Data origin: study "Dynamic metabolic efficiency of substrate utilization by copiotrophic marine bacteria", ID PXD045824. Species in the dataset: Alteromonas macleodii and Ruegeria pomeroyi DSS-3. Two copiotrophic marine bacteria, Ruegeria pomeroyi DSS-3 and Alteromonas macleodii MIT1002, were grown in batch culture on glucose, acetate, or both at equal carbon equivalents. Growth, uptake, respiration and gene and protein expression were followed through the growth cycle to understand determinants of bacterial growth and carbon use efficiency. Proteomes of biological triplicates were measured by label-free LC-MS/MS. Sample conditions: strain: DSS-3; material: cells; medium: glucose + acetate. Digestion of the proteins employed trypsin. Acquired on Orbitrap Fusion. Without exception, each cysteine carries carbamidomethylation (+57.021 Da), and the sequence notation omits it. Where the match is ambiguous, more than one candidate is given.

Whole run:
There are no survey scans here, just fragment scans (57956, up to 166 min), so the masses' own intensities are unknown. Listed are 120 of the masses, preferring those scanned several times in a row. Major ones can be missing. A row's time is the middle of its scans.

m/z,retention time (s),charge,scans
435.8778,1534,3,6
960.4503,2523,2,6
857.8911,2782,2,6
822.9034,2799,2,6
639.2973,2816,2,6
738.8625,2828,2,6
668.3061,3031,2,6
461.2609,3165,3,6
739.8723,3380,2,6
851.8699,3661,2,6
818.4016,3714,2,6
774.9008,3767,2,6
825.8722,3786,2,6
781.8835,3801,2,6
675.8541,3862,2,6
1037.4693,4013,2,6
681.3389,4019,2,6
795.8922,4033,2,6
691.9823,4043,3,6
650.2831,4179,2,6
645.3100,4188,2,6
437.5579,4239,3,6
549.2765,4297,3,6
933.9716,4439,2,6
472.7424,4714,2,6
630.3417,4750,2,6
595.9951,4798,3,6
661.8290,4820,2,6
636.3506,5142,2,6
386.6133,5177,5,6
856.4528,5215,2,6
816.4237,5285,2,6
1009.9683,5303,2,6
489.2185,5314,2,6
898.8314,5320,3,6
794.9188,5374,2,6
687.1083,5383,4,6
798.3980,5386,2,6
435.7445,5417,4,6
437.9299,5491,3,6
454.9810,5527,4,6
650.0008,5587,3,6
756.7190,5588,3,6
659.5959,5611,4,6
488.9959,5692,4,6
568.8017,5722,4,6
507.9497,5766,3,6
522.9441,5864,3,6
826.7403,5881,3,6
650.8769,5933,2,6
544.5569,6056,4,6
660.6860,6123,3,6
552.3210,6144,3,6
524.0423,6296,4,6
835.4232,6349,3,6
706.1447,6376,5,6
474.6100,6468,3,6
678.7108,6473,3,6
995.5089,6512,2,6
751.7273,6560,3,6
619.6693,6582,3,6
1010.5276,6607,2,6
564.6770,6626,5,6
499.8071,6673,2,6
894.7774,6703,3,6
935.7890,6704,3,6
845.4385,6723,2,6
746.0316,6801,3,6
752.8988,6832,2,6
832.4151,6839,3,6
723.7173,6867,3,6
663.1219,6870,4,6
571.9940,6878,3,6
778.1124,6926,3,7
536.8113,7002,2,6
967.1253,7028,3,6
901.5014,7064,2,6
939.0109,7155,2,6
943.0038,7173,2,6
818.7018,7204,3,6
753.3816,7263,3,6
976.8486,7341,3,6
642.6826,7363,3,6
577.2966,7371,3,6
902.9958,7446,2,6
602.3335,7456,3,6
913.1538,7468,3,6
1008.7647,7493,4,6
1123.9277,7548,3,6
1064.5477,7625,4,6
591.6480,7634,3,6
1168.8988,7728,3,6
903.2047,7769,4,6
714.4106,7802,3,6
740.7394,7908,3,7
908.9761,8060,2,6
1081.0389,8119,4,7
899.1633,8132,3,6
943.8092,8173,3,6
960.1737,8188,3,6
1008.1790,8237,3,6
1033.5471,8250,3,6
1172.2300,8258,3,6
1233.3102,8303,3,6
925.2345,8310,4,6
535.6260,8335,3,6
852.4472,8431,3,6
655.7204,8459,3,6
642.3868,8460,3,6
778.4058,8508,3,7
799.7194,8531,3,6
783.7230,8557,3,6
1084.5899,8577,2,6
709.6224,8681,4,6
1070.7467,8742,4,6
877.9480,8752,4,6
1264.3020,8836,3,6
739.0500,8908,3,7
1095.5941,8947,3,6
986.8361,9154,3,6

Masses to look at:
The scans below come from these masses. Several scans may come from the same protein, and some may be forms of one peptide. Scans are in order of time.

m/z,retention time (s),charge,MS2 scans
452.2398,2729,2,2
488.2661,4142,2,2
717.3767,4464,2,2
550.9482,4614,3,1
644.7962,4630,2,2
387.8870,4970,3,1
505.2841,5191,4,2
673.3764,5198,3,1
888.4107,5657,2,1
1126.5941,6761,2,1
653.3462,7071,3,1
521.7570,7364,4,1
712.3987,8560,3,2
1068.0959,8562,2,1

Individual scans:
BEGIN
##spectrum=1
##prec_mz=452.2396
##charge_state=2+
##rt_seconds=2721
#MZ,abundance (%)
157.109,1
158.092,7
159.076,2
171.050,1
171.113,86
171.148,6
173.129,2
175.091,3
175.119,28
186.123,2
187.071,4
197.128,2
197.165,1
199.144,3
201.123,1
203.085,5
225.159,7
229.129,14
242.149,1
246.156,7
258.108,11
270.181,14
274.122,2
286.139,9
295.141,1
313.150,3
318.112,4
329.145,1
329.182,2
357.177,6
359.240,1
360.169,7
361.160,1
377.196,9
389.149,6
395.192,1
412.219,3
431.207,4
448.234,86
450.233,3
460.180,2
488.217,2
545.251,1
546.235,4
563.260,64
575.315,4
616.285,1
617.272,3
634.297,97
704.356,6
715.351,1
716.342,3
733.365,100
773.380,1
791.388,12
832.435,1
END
What it could be:
* AVVADAMAR: very strong
Annotated peaks:
y1	175.119
y2	246.156
y3	377.196
y4	448.234
y5	563.260
y6	634.297
y7	733.365
y8	832.435
b2	171.113
b3	270.181
y1-H2O	157.109
y1-NH3	158.092
y2-NH3	229.129
y3-NH3	360.169
y4-NH3	431.207
y5-H2O	545.251
y5-NH3	546.235
y6-H2O	616.285
y6-NH3	617.272
y7-H2O	715.351
y7-NH3	716.342
int AD-CO	159.076
int VV-CO	171.148
int AM-CO	175.091
int AD	187.071
int VV	199.144
int AM	203.085
int ADA	258.108
int AMA	274.122
int VAD	286.139
int DAM	318.112
int VADA	357.177
int ADAM	389.149

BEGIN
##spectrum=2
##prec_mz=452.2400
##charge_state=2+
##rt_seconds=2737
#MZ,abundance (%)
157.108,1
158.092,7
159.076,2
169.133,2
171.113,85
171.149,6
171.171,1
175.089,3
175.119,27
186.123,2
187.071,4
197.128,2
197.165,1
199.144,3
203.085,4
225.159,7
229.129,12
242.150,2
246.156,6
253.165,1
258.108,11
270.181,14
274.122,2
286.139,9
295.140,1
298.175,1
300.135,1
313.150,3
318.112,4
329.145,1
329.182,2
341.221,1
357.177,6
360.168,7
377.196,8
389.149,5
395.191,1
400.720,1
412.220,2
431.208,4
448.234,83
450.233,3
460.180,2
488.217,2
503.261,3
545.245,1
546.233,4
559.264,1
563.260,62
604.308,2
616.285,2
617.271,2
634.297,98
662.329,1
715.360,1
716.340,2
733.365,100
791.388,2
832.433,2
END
The same precursor as scan 1 and at about the same time. Shared peaks include scan 1's y1, y2, y3, y4, y5, y6, y7 and y8.
What it could be:
* AVVADAMAR: very strong
Annotated peaks:
y1	175.119
y2	246.156
y3	377.196
y4	448.234
y5	563.260
y6	634.297
y7	733.365
y8	832.433
b2	171.113
b3	270.181
b4	341.221
y1-H2O	157.108
y1-NH3	158.092
y2-NH3	229.129
y3-NH3	360.168
y4-NH3	431.208
y5-H2O	545.245
y5-NH3	546.233
y6-H2O	616.285
y6-NH3	617.271
y7-H2O	715.360
y7-NH3	716.340
int AD-CO	159.076
int VV-CO	171.149
int AM-CO	175.089
int AD	187.071
int VV	199.144
int AM	203.085
int ADA	258.108
int AMA	274.122
int VAD	286.139
int DAM	318.112
int VADA	357.177
int ADAM	389.149

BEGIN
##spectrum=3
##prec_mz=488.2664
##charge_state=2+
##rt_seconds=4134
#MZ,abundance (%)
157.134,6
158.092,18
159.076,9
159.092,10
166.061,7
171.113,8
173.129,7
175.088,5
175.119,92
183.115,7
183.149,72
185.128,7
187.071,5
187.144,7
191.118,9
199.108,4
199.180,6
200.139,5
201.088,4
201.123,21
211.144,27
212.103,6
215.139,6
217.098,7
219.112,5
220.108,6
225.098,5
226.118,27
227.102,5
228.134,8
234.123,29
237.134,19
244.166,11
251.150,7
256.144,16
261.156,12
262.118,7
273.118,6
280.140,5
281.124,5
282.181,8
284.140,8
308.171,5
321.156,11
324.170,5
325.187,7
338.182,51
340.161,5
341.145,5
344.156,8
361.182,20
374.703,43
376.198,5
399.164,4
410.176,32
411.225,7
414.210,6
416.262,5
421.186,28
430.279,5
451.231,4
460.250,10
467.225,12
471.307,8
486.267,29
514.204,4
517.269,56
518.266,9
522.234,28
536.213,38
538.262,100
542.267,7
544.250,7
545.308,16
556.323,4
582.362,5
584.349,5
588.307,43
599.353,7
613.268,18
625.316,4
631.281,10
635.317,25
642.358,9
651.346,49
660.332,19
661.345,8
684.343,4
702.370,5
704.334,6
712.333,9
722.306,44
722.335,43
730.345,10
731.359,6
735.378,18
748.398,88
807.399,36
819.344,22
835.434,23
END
What it could be:
* GGLPIAEYR: very strong
Annotated peaks:
y1	175.119
y2	338.182
y3	467.225
y4	538.262
y5	651.346
y6	748.398
y6++	374.703
b3	228.134
b4	325.187
y1-NH3	158.092
y2-NH3	321.156
a3	200.139
int PIA	282.181
int PIAE	411.225

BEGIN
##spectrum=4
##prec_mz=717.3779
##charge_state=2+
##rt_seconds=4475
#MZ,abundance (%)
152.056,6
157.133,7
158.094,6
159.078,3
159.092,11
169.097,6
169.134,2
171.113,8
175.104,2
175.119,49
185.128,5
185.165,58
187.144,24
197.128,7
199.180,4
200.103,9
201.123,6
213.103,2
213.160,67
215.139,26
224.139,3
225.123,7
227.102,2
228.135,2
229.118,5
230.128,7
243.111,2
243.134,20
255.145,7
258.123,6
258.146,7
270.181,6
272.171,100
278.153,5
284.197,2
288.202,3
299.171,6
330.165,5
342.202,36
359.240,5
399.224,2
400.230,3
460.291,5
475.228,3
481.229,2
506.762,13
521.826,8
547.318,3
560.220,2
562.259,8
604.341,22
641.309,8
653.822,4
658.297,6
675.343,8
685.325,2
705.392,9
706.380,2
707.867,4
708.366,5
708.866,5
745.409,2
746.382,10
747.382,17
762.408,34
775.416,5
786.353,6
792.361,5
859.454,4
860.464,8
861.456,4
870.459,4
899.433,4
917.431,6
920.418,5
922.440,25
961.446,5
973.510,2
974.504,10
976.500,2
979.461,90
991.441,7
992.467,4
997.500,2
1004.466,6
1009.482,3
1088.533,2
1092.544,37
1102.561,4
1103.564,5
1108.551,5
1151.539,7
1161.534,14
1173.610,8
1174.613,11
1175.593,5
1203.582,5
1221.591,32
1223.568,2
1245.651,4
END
What it could be:
* VLELGCGTGSTALR: strong
Annotated peaks:
y1	175.119
y2	288.202
y3	359.240
y4	460.291
y5	547.318
y6	604.341
y7	705.392
y8	762.408
y9	922.440
y10	979.461
y11	1092.544
y12	1221.591
b2	213.160
b3	342.202
y1-NH3	158.094
y10-H2O	961.446
y10-H2O++	481.229
y12-H2O	1203.582
a2	185.165
precursor-H2O++	708.366
precursor-NH3++	708.866
int AL-CO	157.133
int GT	159.078
int LG	171.113
int AL	185.128
int LE-CO	215.139
int LE-H2O	225.123
int LE	243.134

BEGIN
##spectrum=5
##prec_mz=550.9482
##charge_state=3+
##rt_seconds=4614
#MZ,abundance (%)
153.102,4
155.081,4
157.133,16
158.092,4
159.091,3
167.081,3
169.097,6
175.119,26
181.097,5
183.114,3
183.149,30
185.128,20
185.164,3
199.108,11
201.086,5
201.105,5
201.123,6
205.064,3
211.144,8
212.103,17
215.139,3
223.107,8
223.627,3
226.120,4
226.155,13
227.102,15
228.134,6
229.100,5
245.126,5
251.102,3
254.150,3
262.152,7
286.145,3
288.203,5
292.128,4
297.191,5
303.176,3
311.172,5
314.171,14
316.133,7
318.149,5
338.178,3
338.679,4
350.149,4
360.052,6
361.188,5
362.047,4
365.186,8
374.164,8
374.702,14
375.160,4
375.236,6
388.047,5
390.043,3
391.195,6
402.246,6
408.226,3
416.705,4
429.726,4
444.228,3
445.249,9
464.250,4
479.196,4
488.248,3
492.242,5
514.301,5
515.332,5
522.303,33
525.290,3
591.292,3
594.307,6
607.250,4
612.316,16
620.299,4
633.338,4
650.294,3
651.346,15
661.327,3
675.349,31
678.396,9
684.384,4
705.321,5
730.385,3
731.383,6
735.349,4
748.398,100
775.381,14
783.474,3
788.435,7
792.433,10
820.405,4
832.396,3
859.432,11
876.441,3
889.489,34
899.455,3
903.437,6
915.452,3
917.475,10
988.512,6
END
What it could be:
* APKPMSYQPEFLSR: very strong
Annotated peaks:
y1	175.119
y2	262.152
y3	375.236
y4	522.303
y5	651.346
y6	748.398
y6++	374.702
b2	169.097
b3	297.191
b5	525.290
b6	612.316
b7	775.381
b8	903.437
y1-NH3	158.092
y2-NH3	245.126
y5-H2O	633.338
y6-H2O	730.385
y7-NH3	859.432
y7-H2O++	429.726
y10-H2O++	620.299
b6-H2O	594.307
b9-NH3++	492.242
int PMS	316.133
int KPMS	444.228
int PMSY	479.196
int PMSYQ	607.250

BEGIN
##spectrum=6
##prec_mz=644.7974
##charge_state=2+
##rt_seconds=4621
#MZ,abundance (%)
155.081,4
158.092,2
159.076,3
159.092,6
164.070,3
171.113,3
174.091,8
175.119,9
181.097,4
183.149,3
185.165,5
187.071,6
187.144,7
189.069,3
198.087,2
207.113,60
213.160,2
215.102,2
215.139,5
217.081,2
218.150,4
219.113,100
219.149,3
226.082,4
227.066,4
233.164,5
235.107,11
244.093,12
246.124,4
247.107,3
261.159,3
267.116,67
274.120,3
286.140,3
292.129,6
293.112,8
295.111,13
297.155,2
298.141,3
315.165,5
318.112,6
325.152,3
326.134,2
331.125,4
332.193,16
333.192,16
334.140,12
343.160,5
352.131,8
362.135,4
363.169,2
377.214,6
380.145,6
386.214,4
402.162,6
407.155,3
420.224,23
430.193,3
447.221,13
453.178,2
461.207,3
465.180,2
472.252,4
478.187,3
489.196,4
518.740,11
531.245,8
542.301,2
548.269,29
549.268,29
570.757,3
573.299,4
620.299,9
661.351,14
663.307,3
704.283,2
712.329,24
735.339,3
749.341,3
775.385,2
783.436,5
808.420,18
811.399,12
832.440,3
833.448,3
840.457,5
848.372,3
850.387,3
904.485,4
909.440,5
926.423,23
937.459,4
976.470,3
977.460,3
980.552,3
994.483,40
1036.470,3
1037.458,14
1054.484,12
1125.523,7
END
What it could be:
* YMGEFITDNAK: very strong
Annotated peaks:
y2	218.150
y3	332.193
y4	447.221
y5	548.269
y6	661.351
y7	808.420
y8	937.459
y9	994.483
y10	1125.523
b2	295.111
b3	352.131
y3-NH3	315.165
y4-NH3	430.193
y5-NH3	531.245
y9-H2O	976.470
y9-NH3	977.460
a2	267.116
int MGE	318.112
int TDN	331.125
int GEF	334.140
int TDNA	402.162
int MGEF	465.180
Another precursor seems to contribute: AYQDVYESWK/2 at m/z 644.79, with b2 235.107, y2 333.192, b3 363.169, y3 420.224, y4 549.268, y5 712.329, y6 811.399, y7 926.423, y8 1054.484

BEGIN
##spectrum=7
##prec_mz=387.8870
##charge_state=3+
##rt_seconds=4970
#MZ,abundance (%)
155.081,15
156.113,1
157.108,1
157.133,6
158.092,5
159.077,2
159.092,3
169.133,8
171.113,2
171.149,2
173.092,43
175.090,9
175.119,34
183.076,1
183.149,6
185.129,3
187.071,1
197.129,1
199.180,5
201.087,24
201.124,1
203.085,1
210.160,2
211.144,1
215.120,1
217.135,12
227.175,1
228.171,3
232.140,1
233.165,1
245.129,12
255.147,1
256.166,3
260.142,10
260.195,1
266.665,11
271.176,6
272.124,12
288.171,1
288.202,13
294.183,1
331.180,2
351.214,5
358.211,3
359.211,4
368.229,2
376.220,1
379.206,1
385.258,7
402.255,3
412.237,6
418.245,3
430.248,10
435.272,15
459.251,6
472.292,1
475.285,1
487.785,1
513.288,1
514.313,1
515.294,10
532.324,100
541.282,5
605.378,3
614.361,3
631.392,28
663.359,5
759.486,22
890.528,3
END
What it could be:
* AEAMKVPFLR: very strong
Annotated peaks:
y1	175.119
y2	288.202
y3	435.272
y4	532.324
y4++	266.665
y5	631.392
y6	759.486
y7	890.528
b2	201.087
b3	272.124
y1-H2O	157.108
y1-NH3	158.092
y2-NH3	271.176
y3-NH3	418.245
y4-H2O	514.313
y4-NH3	515.294
y5-NH3	614.361
b2-H2O	183.076
a2	173.092
int VP-CO	169.133
int AM-CO	175.090
int VP	197.129
int AM	203.085
int PF-CO	217.135
int KV	228.171
int PF	245.129
int MK	260.142
int AMK	331.180
int PFL	358.211
int MKV	359.211
int AMKV	430.248
int KVPF	472.292

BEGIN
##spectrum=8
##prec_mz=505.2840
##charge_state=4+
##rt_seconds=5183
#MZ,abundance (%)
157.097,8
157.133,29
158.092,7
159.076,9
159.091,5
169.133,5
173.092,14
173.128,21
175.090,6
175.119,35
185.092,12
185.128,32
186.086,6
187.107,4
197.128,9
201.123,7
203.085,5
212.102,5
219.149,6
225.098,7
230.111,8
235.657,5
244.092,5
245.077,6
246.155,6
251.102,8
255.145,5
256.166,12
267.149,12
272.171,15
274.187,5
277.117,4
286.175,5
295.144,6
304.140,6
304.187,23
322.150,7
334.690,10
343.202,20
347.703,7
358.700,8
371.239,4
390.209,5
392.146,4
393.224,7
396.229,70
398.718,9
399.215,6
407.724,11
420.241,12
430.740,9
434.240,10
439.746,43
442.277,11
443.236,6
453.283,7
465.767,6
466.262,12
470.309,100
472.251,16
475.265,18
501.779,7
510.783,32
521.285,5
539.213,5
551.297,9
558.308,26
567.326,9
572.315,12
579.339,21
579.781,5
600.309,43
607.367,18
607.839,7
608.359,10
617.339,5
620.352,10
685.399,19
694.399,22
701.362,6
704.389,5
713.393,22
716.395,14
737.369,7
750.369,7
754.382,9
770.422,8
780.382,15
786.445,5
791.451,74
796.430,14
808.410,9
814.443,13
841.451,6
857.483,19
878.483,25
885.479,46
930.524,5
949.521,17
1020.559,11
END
What it could be:
* SIRDQLTALAASPSHPVVR: very strong
Annotated peaks:
y1	175.119
y2	274.187
y4	470.309
y4++	235.657
y5	607.367
y5++	304.187
y6	694.399
y6++	347.703
y7	791.451
y7++	396.229
y8	878.483
y8++	439.746
y9	949.521
y9++	475.265
y10	1020.559
y10++	510.783
y11++	567.326
b2	201.123
b4	472.251
b5	600.309
b6	713.393
b7	814.443
b7++	407.724
b8	885.479
y1-NH3	158.092
y4-NH3	453.283
y8-H2O++	430.740
y9-H2O++	466.262
y10-H2O++	501.779
b7-H2O	796.430
b7-H2O++	398.718
b7-NH3++	399.215
b8-H2O++	434.240
a2	173.128
a5	572.315
a6	685.399
a7	786.445
a8	857.483
int SP-CO	157.097
int AL-CO	157.133
int AS	159.076
int PV-CO	169.133
int TA	173.092
int SP	185.092
int AL	185.128
int PV	197.128
int AAS-H2O	212.102
int SH	225.098
int AAS	230.111
int DQ	244.092
int ALA	256.166
int LTA	286.175
int PSH-H2O	304.140
int PSH	322.150
int PSHPVV	617.339
Another precursor seems to contribute: FFEDYTVGQTLHHAVPR/4 at m/z 505.00, with y2 272.171, b2 295.144, y3 371.239, y4 442.277, b4 539.213, y5 579.339, y6 716.395, y8 930.524

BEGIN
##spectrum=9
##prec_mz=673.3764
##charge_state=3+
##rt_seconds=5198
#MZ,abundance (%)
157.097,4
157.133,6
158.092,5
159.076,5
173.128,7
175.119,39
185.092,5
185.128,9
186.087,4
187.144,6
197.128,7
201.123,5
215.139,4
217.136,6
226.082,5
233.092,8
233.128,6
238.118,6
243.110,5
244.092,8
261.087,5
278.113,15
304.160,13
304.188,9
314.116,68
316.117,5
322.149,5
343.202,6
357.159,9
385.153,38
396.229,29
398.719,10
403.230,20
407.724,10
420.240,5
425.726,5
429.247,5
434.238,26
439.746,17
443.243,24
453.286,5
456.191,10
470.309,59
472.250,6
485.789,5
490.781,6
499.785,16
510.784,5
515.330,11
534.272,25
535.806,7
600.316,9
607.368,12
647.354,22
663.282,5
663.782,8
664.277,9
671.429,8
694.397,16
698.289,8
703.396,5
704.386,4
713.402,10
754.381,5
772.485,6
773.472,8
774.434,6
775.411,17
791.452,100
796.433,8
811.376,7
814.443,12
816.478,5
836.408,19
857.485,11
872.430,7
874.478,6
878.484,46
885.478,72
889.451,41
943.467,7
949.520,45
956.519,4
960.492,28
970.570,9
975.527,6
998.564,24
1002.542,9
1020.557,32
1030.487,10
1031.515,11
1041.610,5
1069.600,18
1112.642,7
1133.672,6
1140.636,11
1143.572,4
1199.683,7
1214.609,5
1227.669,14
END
Same neutral mass as scan 8, at another charge and at about the same time. Recurring here: that scan's y6, y7, y7++, y8, y8++, y9, y10 and y10++.
What it could be:
* SIRDQLTALAASPSHPVVR: very strong
Annotated peaks:
y1	175.119
y4	470.309
y5	607.368
y5++	304.188
y6	694.397
y7	791.452
y7++	396.229
y8	878.484
y8++	439.746
y9	949.520
y10	1020.557
y10++	510.784
b2	201.123
b4	472.250
b7	814.443
b7++	407.724
b8	885.478
b8++	443.243
b9	998.564
b9++	499.785
b10	1069.600
b11	1140.636
b12	1227.669
y1-NH3	158.092
y4-NH3	453.286
y10-H2O	1002.542
b7-H2O	796.433
b7-H2O++	398.719
b8-H2O++	434.238
b9-H2O++	490.781
a2	173.128
a8	857.485
a9	970.570
a10	1041.610
a11	1112.642
int SP-CO	157.097
int AL-CO	157.133
int AS	159.076
int SP	185.092
int AL	185.128
int LT-CO	187.144
int PV	197.128
int LT	215.139
int DQ	244.092
int PSH	322.149

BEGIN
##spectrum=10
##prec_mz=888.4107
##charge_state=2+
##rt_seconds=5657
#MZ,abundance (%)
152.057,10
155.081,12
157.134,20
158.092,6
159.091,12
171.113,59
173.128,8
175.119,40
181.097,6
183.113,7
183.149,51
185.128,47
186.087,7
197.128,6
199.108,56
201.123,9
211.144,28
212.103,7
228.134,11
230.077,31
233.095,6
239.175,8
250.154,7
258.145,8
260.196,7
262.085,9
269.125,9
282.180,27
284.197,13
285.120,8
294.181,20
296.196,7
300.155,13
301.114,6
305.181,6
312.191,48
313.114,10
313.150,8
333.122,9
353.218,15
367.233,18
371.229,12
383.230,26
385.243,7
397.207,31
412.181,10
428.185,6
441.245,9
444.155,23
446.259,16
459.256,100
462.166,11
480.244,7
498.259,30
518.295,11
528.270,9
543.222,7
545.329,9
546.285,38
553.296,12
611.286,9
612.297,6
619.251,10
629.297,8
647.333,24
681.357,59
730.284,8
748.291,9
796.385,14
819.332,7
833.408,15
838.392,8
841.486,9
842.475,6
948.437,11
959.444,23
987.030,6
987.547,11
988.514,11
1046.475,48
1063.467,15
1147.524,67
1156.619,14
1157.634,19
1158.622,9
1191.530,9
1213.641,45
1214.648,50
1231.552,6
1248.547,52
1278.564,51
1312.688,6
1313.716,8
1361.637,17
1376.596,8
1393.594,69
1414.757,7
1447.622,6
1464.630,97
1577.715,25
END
What it could be:
* TPIADMTSYDYTLER: very strong
Annotated peaks:
y1	175.119
y4	518.295
y5	681.357
y6	796.385
y7	959.444
y8	1046.475
y9	1147.524
y10	1278.564
y11	1393.594
y12	1464.630
y13	1577.715
b2	199.108
b3	312.191
b4	383.230
b5	498.259
b6	629.297
y1-NH3	158.092
b2-H2O	181.097
b3-H2O	294.181
b5-H2O	480.244
b6-H2O	611.286
a2	171.113
a3	284.197
int PI-CO	183.149
int PI	211.144
int MT	233.095
int PIA	282.180
int IAD	300.155
int PIAD	397.207
Another precursor seems to contribute: IAVSLAEGTQM(ox)NAIGGADDWTSPGGTK/3 at m/z 888.42, with b2 185.128, y3 305.181, b4 371.229, y5 459.256, y6 546.285, y7 647.333, y9 948.437, y10 1063.467, y12 1191.530, y13 1248.547, y14 1361.637

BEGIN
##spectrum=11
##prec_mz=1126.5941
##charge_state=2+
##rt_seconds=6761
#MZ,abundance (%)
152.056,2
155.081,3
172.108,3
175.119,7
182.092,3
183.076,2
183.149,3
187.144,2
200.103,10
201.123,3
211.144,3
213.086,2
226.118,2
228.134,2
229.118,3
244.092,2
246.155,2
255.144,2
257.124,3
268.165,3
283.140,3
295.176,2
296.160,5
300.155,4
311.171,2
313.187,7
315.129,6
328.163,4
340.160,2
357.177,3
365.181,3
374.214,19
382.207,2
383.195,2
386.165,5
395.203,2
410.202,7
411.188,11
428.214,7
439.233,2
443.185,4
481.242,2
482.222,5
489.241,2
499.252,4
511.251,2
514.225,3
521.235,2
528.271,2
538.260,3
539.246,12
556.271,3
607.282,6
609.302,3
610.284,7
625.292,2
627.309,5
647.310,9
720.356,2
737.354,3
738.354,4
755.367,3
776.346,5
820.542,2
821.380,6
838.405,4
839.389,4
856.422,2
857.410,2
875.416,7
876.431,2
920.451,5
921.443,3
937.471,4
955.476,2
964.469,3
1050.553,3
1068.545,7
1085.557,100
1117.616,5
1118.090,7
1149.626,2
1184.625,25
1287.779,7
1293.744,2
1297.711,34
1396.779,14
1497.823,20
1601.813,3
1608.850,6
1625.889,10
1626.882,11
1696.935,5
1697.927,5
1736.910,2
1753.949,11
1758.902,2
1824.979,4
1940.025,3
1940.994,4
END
What it could be:
* QALDAGAQTVLVPIVESADQAR: very strong
Annotated peaks:
y1	175.119
y2	246.155
y3	374.214
y4	489.241
y6	647.310
y7	776.346
y8	875.416
y10	1085.557
y11	1184.625
y12	1297.711
y13	1396.779
y14	1497.823
y15	1625.889
y16	1696.935
y17	1753.949
y18	1824.979
y19	1940.025
b2	200.103
b3	313.187
b4	428.214
b5	499.252
b6	556.271
b7	627.309
b8	755.367
b9	856.422
b10	955.476
y8-H2O	857.410
y15-NH3	1608.850
y17-NH3	1736.910
b2-H2O	182.092
b2-NH3	183.076
b3-H2O	295.176
b3-NH3	296.160
b4-H2O	410.202
b4-NH3	411.188
b5-H2O	481.242
b5-NH3	482.222
b6-H2O	538.260
b6-NH3	539.246
b7-H2O	609.302
b7-NH3	610.284
b8-H2O	737.354
b9-H2O	838.405
b9-NH3	839.389
b10-H2O	937.471
b11-H2O	1050.553
b12-H2O	1149.626
a2	172.108
precursor-NH3++	1118.090
int PI-CO	183.149
int TV	201.123
int PI	211.144
int LD	229.118
int DQ	244.092
int GAQ	257.124
int ALD	300.155
int ADQ	315.129
int AGAQ	328.163
int LDAG	357.177
int ADQA	386.165
y15 isotope	1626.882
y16 isotope	1697.927

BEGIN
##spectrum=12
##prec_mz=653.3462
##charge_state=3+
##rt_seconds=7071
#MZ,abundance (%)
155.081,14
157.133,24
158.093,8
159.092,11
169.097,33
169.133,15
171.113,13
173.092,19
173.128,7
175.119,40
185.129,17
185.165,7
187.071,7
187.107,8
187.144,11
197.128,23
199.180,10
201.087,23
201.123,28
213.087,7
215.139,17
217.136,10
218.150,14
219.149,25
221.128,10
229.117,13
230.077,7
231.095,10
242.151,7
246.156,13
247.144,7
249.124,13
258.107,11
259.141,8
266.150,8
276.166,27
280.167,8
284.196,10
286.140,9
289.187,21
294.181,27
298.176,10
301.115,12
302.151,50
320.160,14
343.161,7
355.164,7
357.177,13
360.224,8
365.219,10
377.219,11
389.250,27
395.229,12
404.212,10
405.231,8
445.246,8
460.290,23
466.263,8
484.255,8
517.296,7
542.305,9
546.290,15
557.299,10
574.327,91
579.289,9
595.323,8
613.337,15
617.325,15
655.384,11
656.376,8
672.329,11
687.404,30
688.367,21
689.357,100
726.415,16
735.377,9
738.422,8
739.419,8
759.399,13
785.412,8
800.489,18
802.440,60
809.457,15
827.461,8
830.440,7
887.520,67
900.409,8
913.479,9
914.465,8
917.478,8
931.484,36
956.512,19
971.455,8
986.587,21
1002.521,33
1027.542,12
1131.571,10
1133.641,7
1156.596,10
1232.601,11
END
What it could be:
* APPVTFLTEAELDNAITR: very strong
Annotated peaks:
y1	175.119
y2	276.166
y3	389.250
y4	460.290
y5	574.327
y6	689.357
y7	802.440
y8	931.484
y9	1002.521
y10	1131.571
y11	1232.601
b2	169.097
b3	266.150
b4	365.219
b5	466.263
b6	613.337
b7	726.415
b8	827.461
b9	956.512
b10	1027.542
b11	1156.596
y1-NH3	158.093
y2-NH3	259.141
y5-NH3	557.299
y6-NH3	672.329
y7-NH3	785.412
y8-H2O	913.479
y8-NH3	914.465
b6-H2O	595.323
b8-H2O	809.457
int PV-CO	169.133
int EA-CO	173.092
int VT-CO	173.128
int LT-CO	187.144
int PV	197.128
int EA	201.087
int VT	201.123
int LT	215.139
int TF-CO	221.128
int LD	229.117
int DN	230.077
int TF	249.124
int PVT-H2O	280.167
int PPV	294.181
int PVT	298.176
int DNA	301.115
int LDN	343.161
int PPVT	395.229
int PVTF	445.246
int PPVTFL	655.384
Another precursor seems to contribute: ALGDVTVLAAGASAAAAGEAAAK/3 at m/z 652.68, with b2 185.129, y2 218.150, b3 242.151, y3 289.187, b4 357.177, y4 360.224, y6 546.290, y7 617.325, y9 759.399, y10 830.440

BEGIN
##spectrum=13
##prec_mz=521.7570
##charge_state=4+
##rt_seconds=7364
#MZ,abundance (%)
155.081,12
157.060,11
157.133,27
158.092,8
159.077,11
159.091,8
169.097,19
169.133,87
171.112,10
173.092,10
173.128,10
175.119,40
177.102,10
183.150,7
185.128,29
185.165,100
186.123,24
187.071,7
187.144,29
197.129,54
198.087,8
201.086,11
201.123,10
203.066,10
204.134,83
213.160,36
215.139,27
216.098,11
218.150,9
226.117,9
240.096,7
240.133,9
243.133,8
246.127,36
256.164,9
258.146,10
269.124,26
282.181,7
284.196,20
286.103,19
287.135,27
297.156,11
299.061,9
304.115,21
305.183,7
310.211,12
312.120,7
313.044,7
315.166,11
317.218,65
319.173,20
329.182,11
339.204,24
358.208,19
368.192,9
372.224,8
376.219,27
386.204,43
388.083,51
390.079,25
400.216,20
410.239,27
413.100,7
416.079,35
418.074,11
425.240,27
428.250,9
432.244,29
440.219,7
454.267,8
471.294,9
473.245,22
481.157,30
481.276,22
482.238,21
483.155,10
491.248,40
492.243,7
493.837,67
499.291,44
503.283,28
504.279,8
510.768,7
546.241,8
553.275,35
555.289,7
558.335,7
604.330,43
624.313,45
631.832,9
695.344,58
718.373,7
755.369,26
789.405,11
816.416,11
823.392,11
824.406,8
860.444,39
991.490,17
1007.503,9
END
What it could be:
* SAVSNYQSAIMALQECRR: weak
Annotated peaks:
y1	175.119
y3	491.248
y3++	246.127
y10++	624.313
y16++++	482.238
b2	159.077
b3	258.146
y1-NH3	158.092
b3-H2O	240.133

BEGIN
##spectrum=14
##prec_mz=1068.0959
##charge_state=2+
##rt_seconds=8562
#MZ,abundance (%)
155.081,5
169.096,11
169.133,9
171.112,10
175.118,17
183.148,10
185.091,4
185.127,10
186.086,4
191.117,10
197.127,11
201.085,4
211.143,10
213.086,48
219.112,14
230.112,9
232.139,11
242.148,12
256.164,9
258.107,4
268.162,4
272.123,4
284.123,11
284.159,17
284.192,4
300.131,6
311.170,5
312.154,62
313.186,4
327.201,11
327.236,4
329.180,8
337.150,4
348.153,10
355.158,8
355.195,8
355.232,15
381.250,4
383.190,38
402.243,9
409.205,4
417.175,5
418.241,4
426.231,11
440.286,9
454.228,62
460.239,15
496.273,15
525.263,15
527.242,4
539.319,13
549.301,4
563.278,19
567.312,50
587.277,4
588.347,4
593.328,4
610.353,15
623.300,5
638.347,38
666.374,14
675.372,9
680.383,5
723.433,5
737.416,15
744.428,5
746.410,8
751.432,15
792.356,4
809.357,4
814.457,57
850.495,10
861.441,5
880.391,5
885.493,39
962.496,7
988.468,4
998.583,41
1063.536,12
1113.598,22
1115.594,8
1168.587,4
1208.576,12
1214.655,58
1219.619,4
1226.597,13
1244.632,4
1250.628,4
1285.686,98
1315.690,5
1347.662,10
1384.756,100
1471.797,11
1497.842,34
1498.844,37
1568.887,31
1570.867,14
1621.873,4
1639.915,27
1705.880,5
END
What it could be:
* LAPDVAAIVATDIAPAMLAVGR: very strong
Annotated peaks:
y1	175.118
y2	232.139
y4	402.243
y8	814.457
y9	885.493
y10	998.583
y11	1113.598
y12	1214.655
y13	1285.686
y14	1384.756
y15	1497.842
y16	1568.887
y17	1639.915
b2	185.127
b5	496.273
b6	567.312
b7	638.347
b8	751.432
b9	850.495
b6-H2O	549.301
b16-H2O	1471.797
a6	539.319
a7	610.353
a8	723.433
int AP	169.096
int VA	171.112
int PD-CO	185.091
int PD	213.086
int VAA	242.148
int AAI	256.164
int APD	284.123
int PDV	312.154
int VAAI	355.232
int APDV	383.190
int PDVAA	454.228
y15 isotope	1498.844

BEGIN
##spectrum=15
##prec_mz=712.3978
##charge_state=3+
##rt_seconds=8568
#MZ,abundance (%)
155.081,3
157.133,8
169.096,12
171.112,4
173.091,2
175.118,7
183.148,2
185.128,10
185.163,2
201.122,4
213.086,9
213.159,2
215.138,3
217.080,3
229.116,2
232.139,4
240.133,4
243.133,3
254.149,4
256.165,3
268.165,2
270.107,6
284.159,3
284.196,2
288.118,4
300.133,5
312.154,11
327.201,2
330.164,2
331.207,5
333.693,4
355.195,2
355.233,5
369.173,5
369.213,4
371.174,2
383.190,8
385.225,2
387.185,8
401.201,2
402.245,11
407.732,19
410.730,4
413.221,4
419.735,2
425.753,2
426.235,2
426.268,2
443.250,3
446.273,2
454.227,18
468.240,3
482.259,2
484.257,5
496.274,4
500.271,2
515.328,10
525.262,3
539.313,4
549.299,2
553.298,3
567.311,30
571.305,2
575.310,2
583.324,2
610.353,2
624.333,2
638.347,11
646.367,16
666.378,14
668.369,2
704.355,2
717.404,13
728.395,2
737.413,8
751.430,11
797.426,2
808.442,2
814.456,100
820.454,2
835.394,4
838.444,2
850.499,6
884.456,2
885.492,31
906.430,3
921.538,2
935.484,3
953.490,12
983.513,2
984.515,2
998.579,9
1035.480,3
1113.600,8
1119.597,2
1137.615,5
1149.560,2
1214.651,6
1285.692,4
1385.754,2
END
Same neutral mass as scan 14, at another charge and at about the same time. Shared peaks include that scan's y2, y4, y8, y9, y10, y11, y12 and y13.
What it could be:
* LAPDVAAIVATDIAPAMLAVGR: very strong
Annotated peaks:
y1	175.118
y2	232.139
y3	331.207
y4	402.245
y5	515.328
y6	646.367
y7	717.404
y8	814.456
y8++	407.732
y9	885.492
y9++	443.250
y10	998.579
y11	1113.600
y12	1214.651
y13	1285.692
y17++	820.454
b2	185.128
b5	496.274
b6	567.311
b7	638.347
b8	751.430
b9	850.499
b10	921.538
b12	1137.615
y8-NH3	797.426
b6-H2O	549.299
b12-H2O	1119.597
a2	157.133
a6	539.313
a7	610.353
int AT-H2O	155.081
int AP	169.096
int VA	171.112
int AT	173.091
int IV-CO	185.163
int DI-CO	201.122
int PD	213.086
int IV	213.159
int TD	217.080
int DI	229.116
int APA	240.133
int AAI	256.165
int ATD-H2O	270.107
int AIV	284.196
int ATD	288.118
int PDV	312.154
int TDI	330.164
int VAAI	355.233
int APAM	371.174
int APDV	383.190
int VATD	387.185
int ATDI	401.201
int PAML	413.221
int PDVAA	454.227
int PAMLA	484.257
int PAMLAV	583.324

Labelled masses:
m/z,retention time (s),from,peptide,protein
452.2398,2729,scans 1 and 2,AVVADAMAR,Hydroxypyruvate/pyruvate aldolase (Q5LM78)
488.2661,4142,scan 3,GGLPIAEYR,ATPase (Q5LRL2)
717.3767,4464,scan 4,VLELGCGTGSTALR,"Methyltransferase, UbiE/COQ5 family (Q5LMS1)"
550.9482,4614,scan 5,APKPMSYQPEFLSR,ATPase (Q5LRL2)
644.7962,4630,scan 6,YMGEFITDNAK,ATPase (Q5LRL2)
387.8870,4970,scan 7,AEAMKVPFLR,ATPase (Q5LRL2)
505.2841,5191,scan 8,SIRDQLTALAASPSHPVVR,Hydroxypyruvate/pyruvate aldolase (Q5LM78)
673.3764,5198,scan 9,SIRDQLTALAASPSHPVVR,Hydroxypyruvate/pyruvate aldolase (Q5LM78)
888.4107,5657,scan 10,TPIADMTSYDYTLER,"Methyltransferase, UbiE/COQ5 family (Q5LMS1)"
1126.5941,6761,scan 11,QALDAGAQTVLVPIVESADQAR,Hydroxypyruvate/pyruvate aldolase (Q5LM78)
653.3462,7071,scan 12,APPVTFLTEAELDNAITR,"Methyltransferase, UbiE/COQ5 family (Q5LMS1)"
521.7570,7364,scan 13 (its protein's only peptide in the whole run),SAVSNYQSAIMALQECRR (only a guess),"Chromosome segregation ATPase domain protein (A0AB36FZ21), if the peptide is right (rests on one peptide)"
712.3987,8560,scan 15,LAPDVAAIVATDIAPAMLAVGR,"Methyltransferase, UbiE/COQ5 family (Q5LMS1)"
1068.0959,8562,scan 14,LAPDVAAIVATDIAPAMLAVGR,"Methyltransferase, UbiE/COQ5 family (Q5LMS1)"

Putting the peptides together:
- Scans 1, 2, 8, 9 and 11: 3 peptides of Hydroxypyruvate/pyruvate aldolase (SPO3686, Q5LM78). These scans cover residues 55-73, 84-105 and 196-204 of its 256 residues.
- Scans 3, 5, 6 and 7: 4 peptides of ATPase (SPO2113, Q5LRL2). These scans cover residues 72-92, 127-135 and 219-232 of its 307 residues.
- Scans 4, 10, 12, 14 and 15: 4 peptides of Methyltransferase, UbiE/COQ5 family (SPO3491, Q5LMS1). These scans cover residues 18-32, 43-78 and 168-185 of its 210 residues.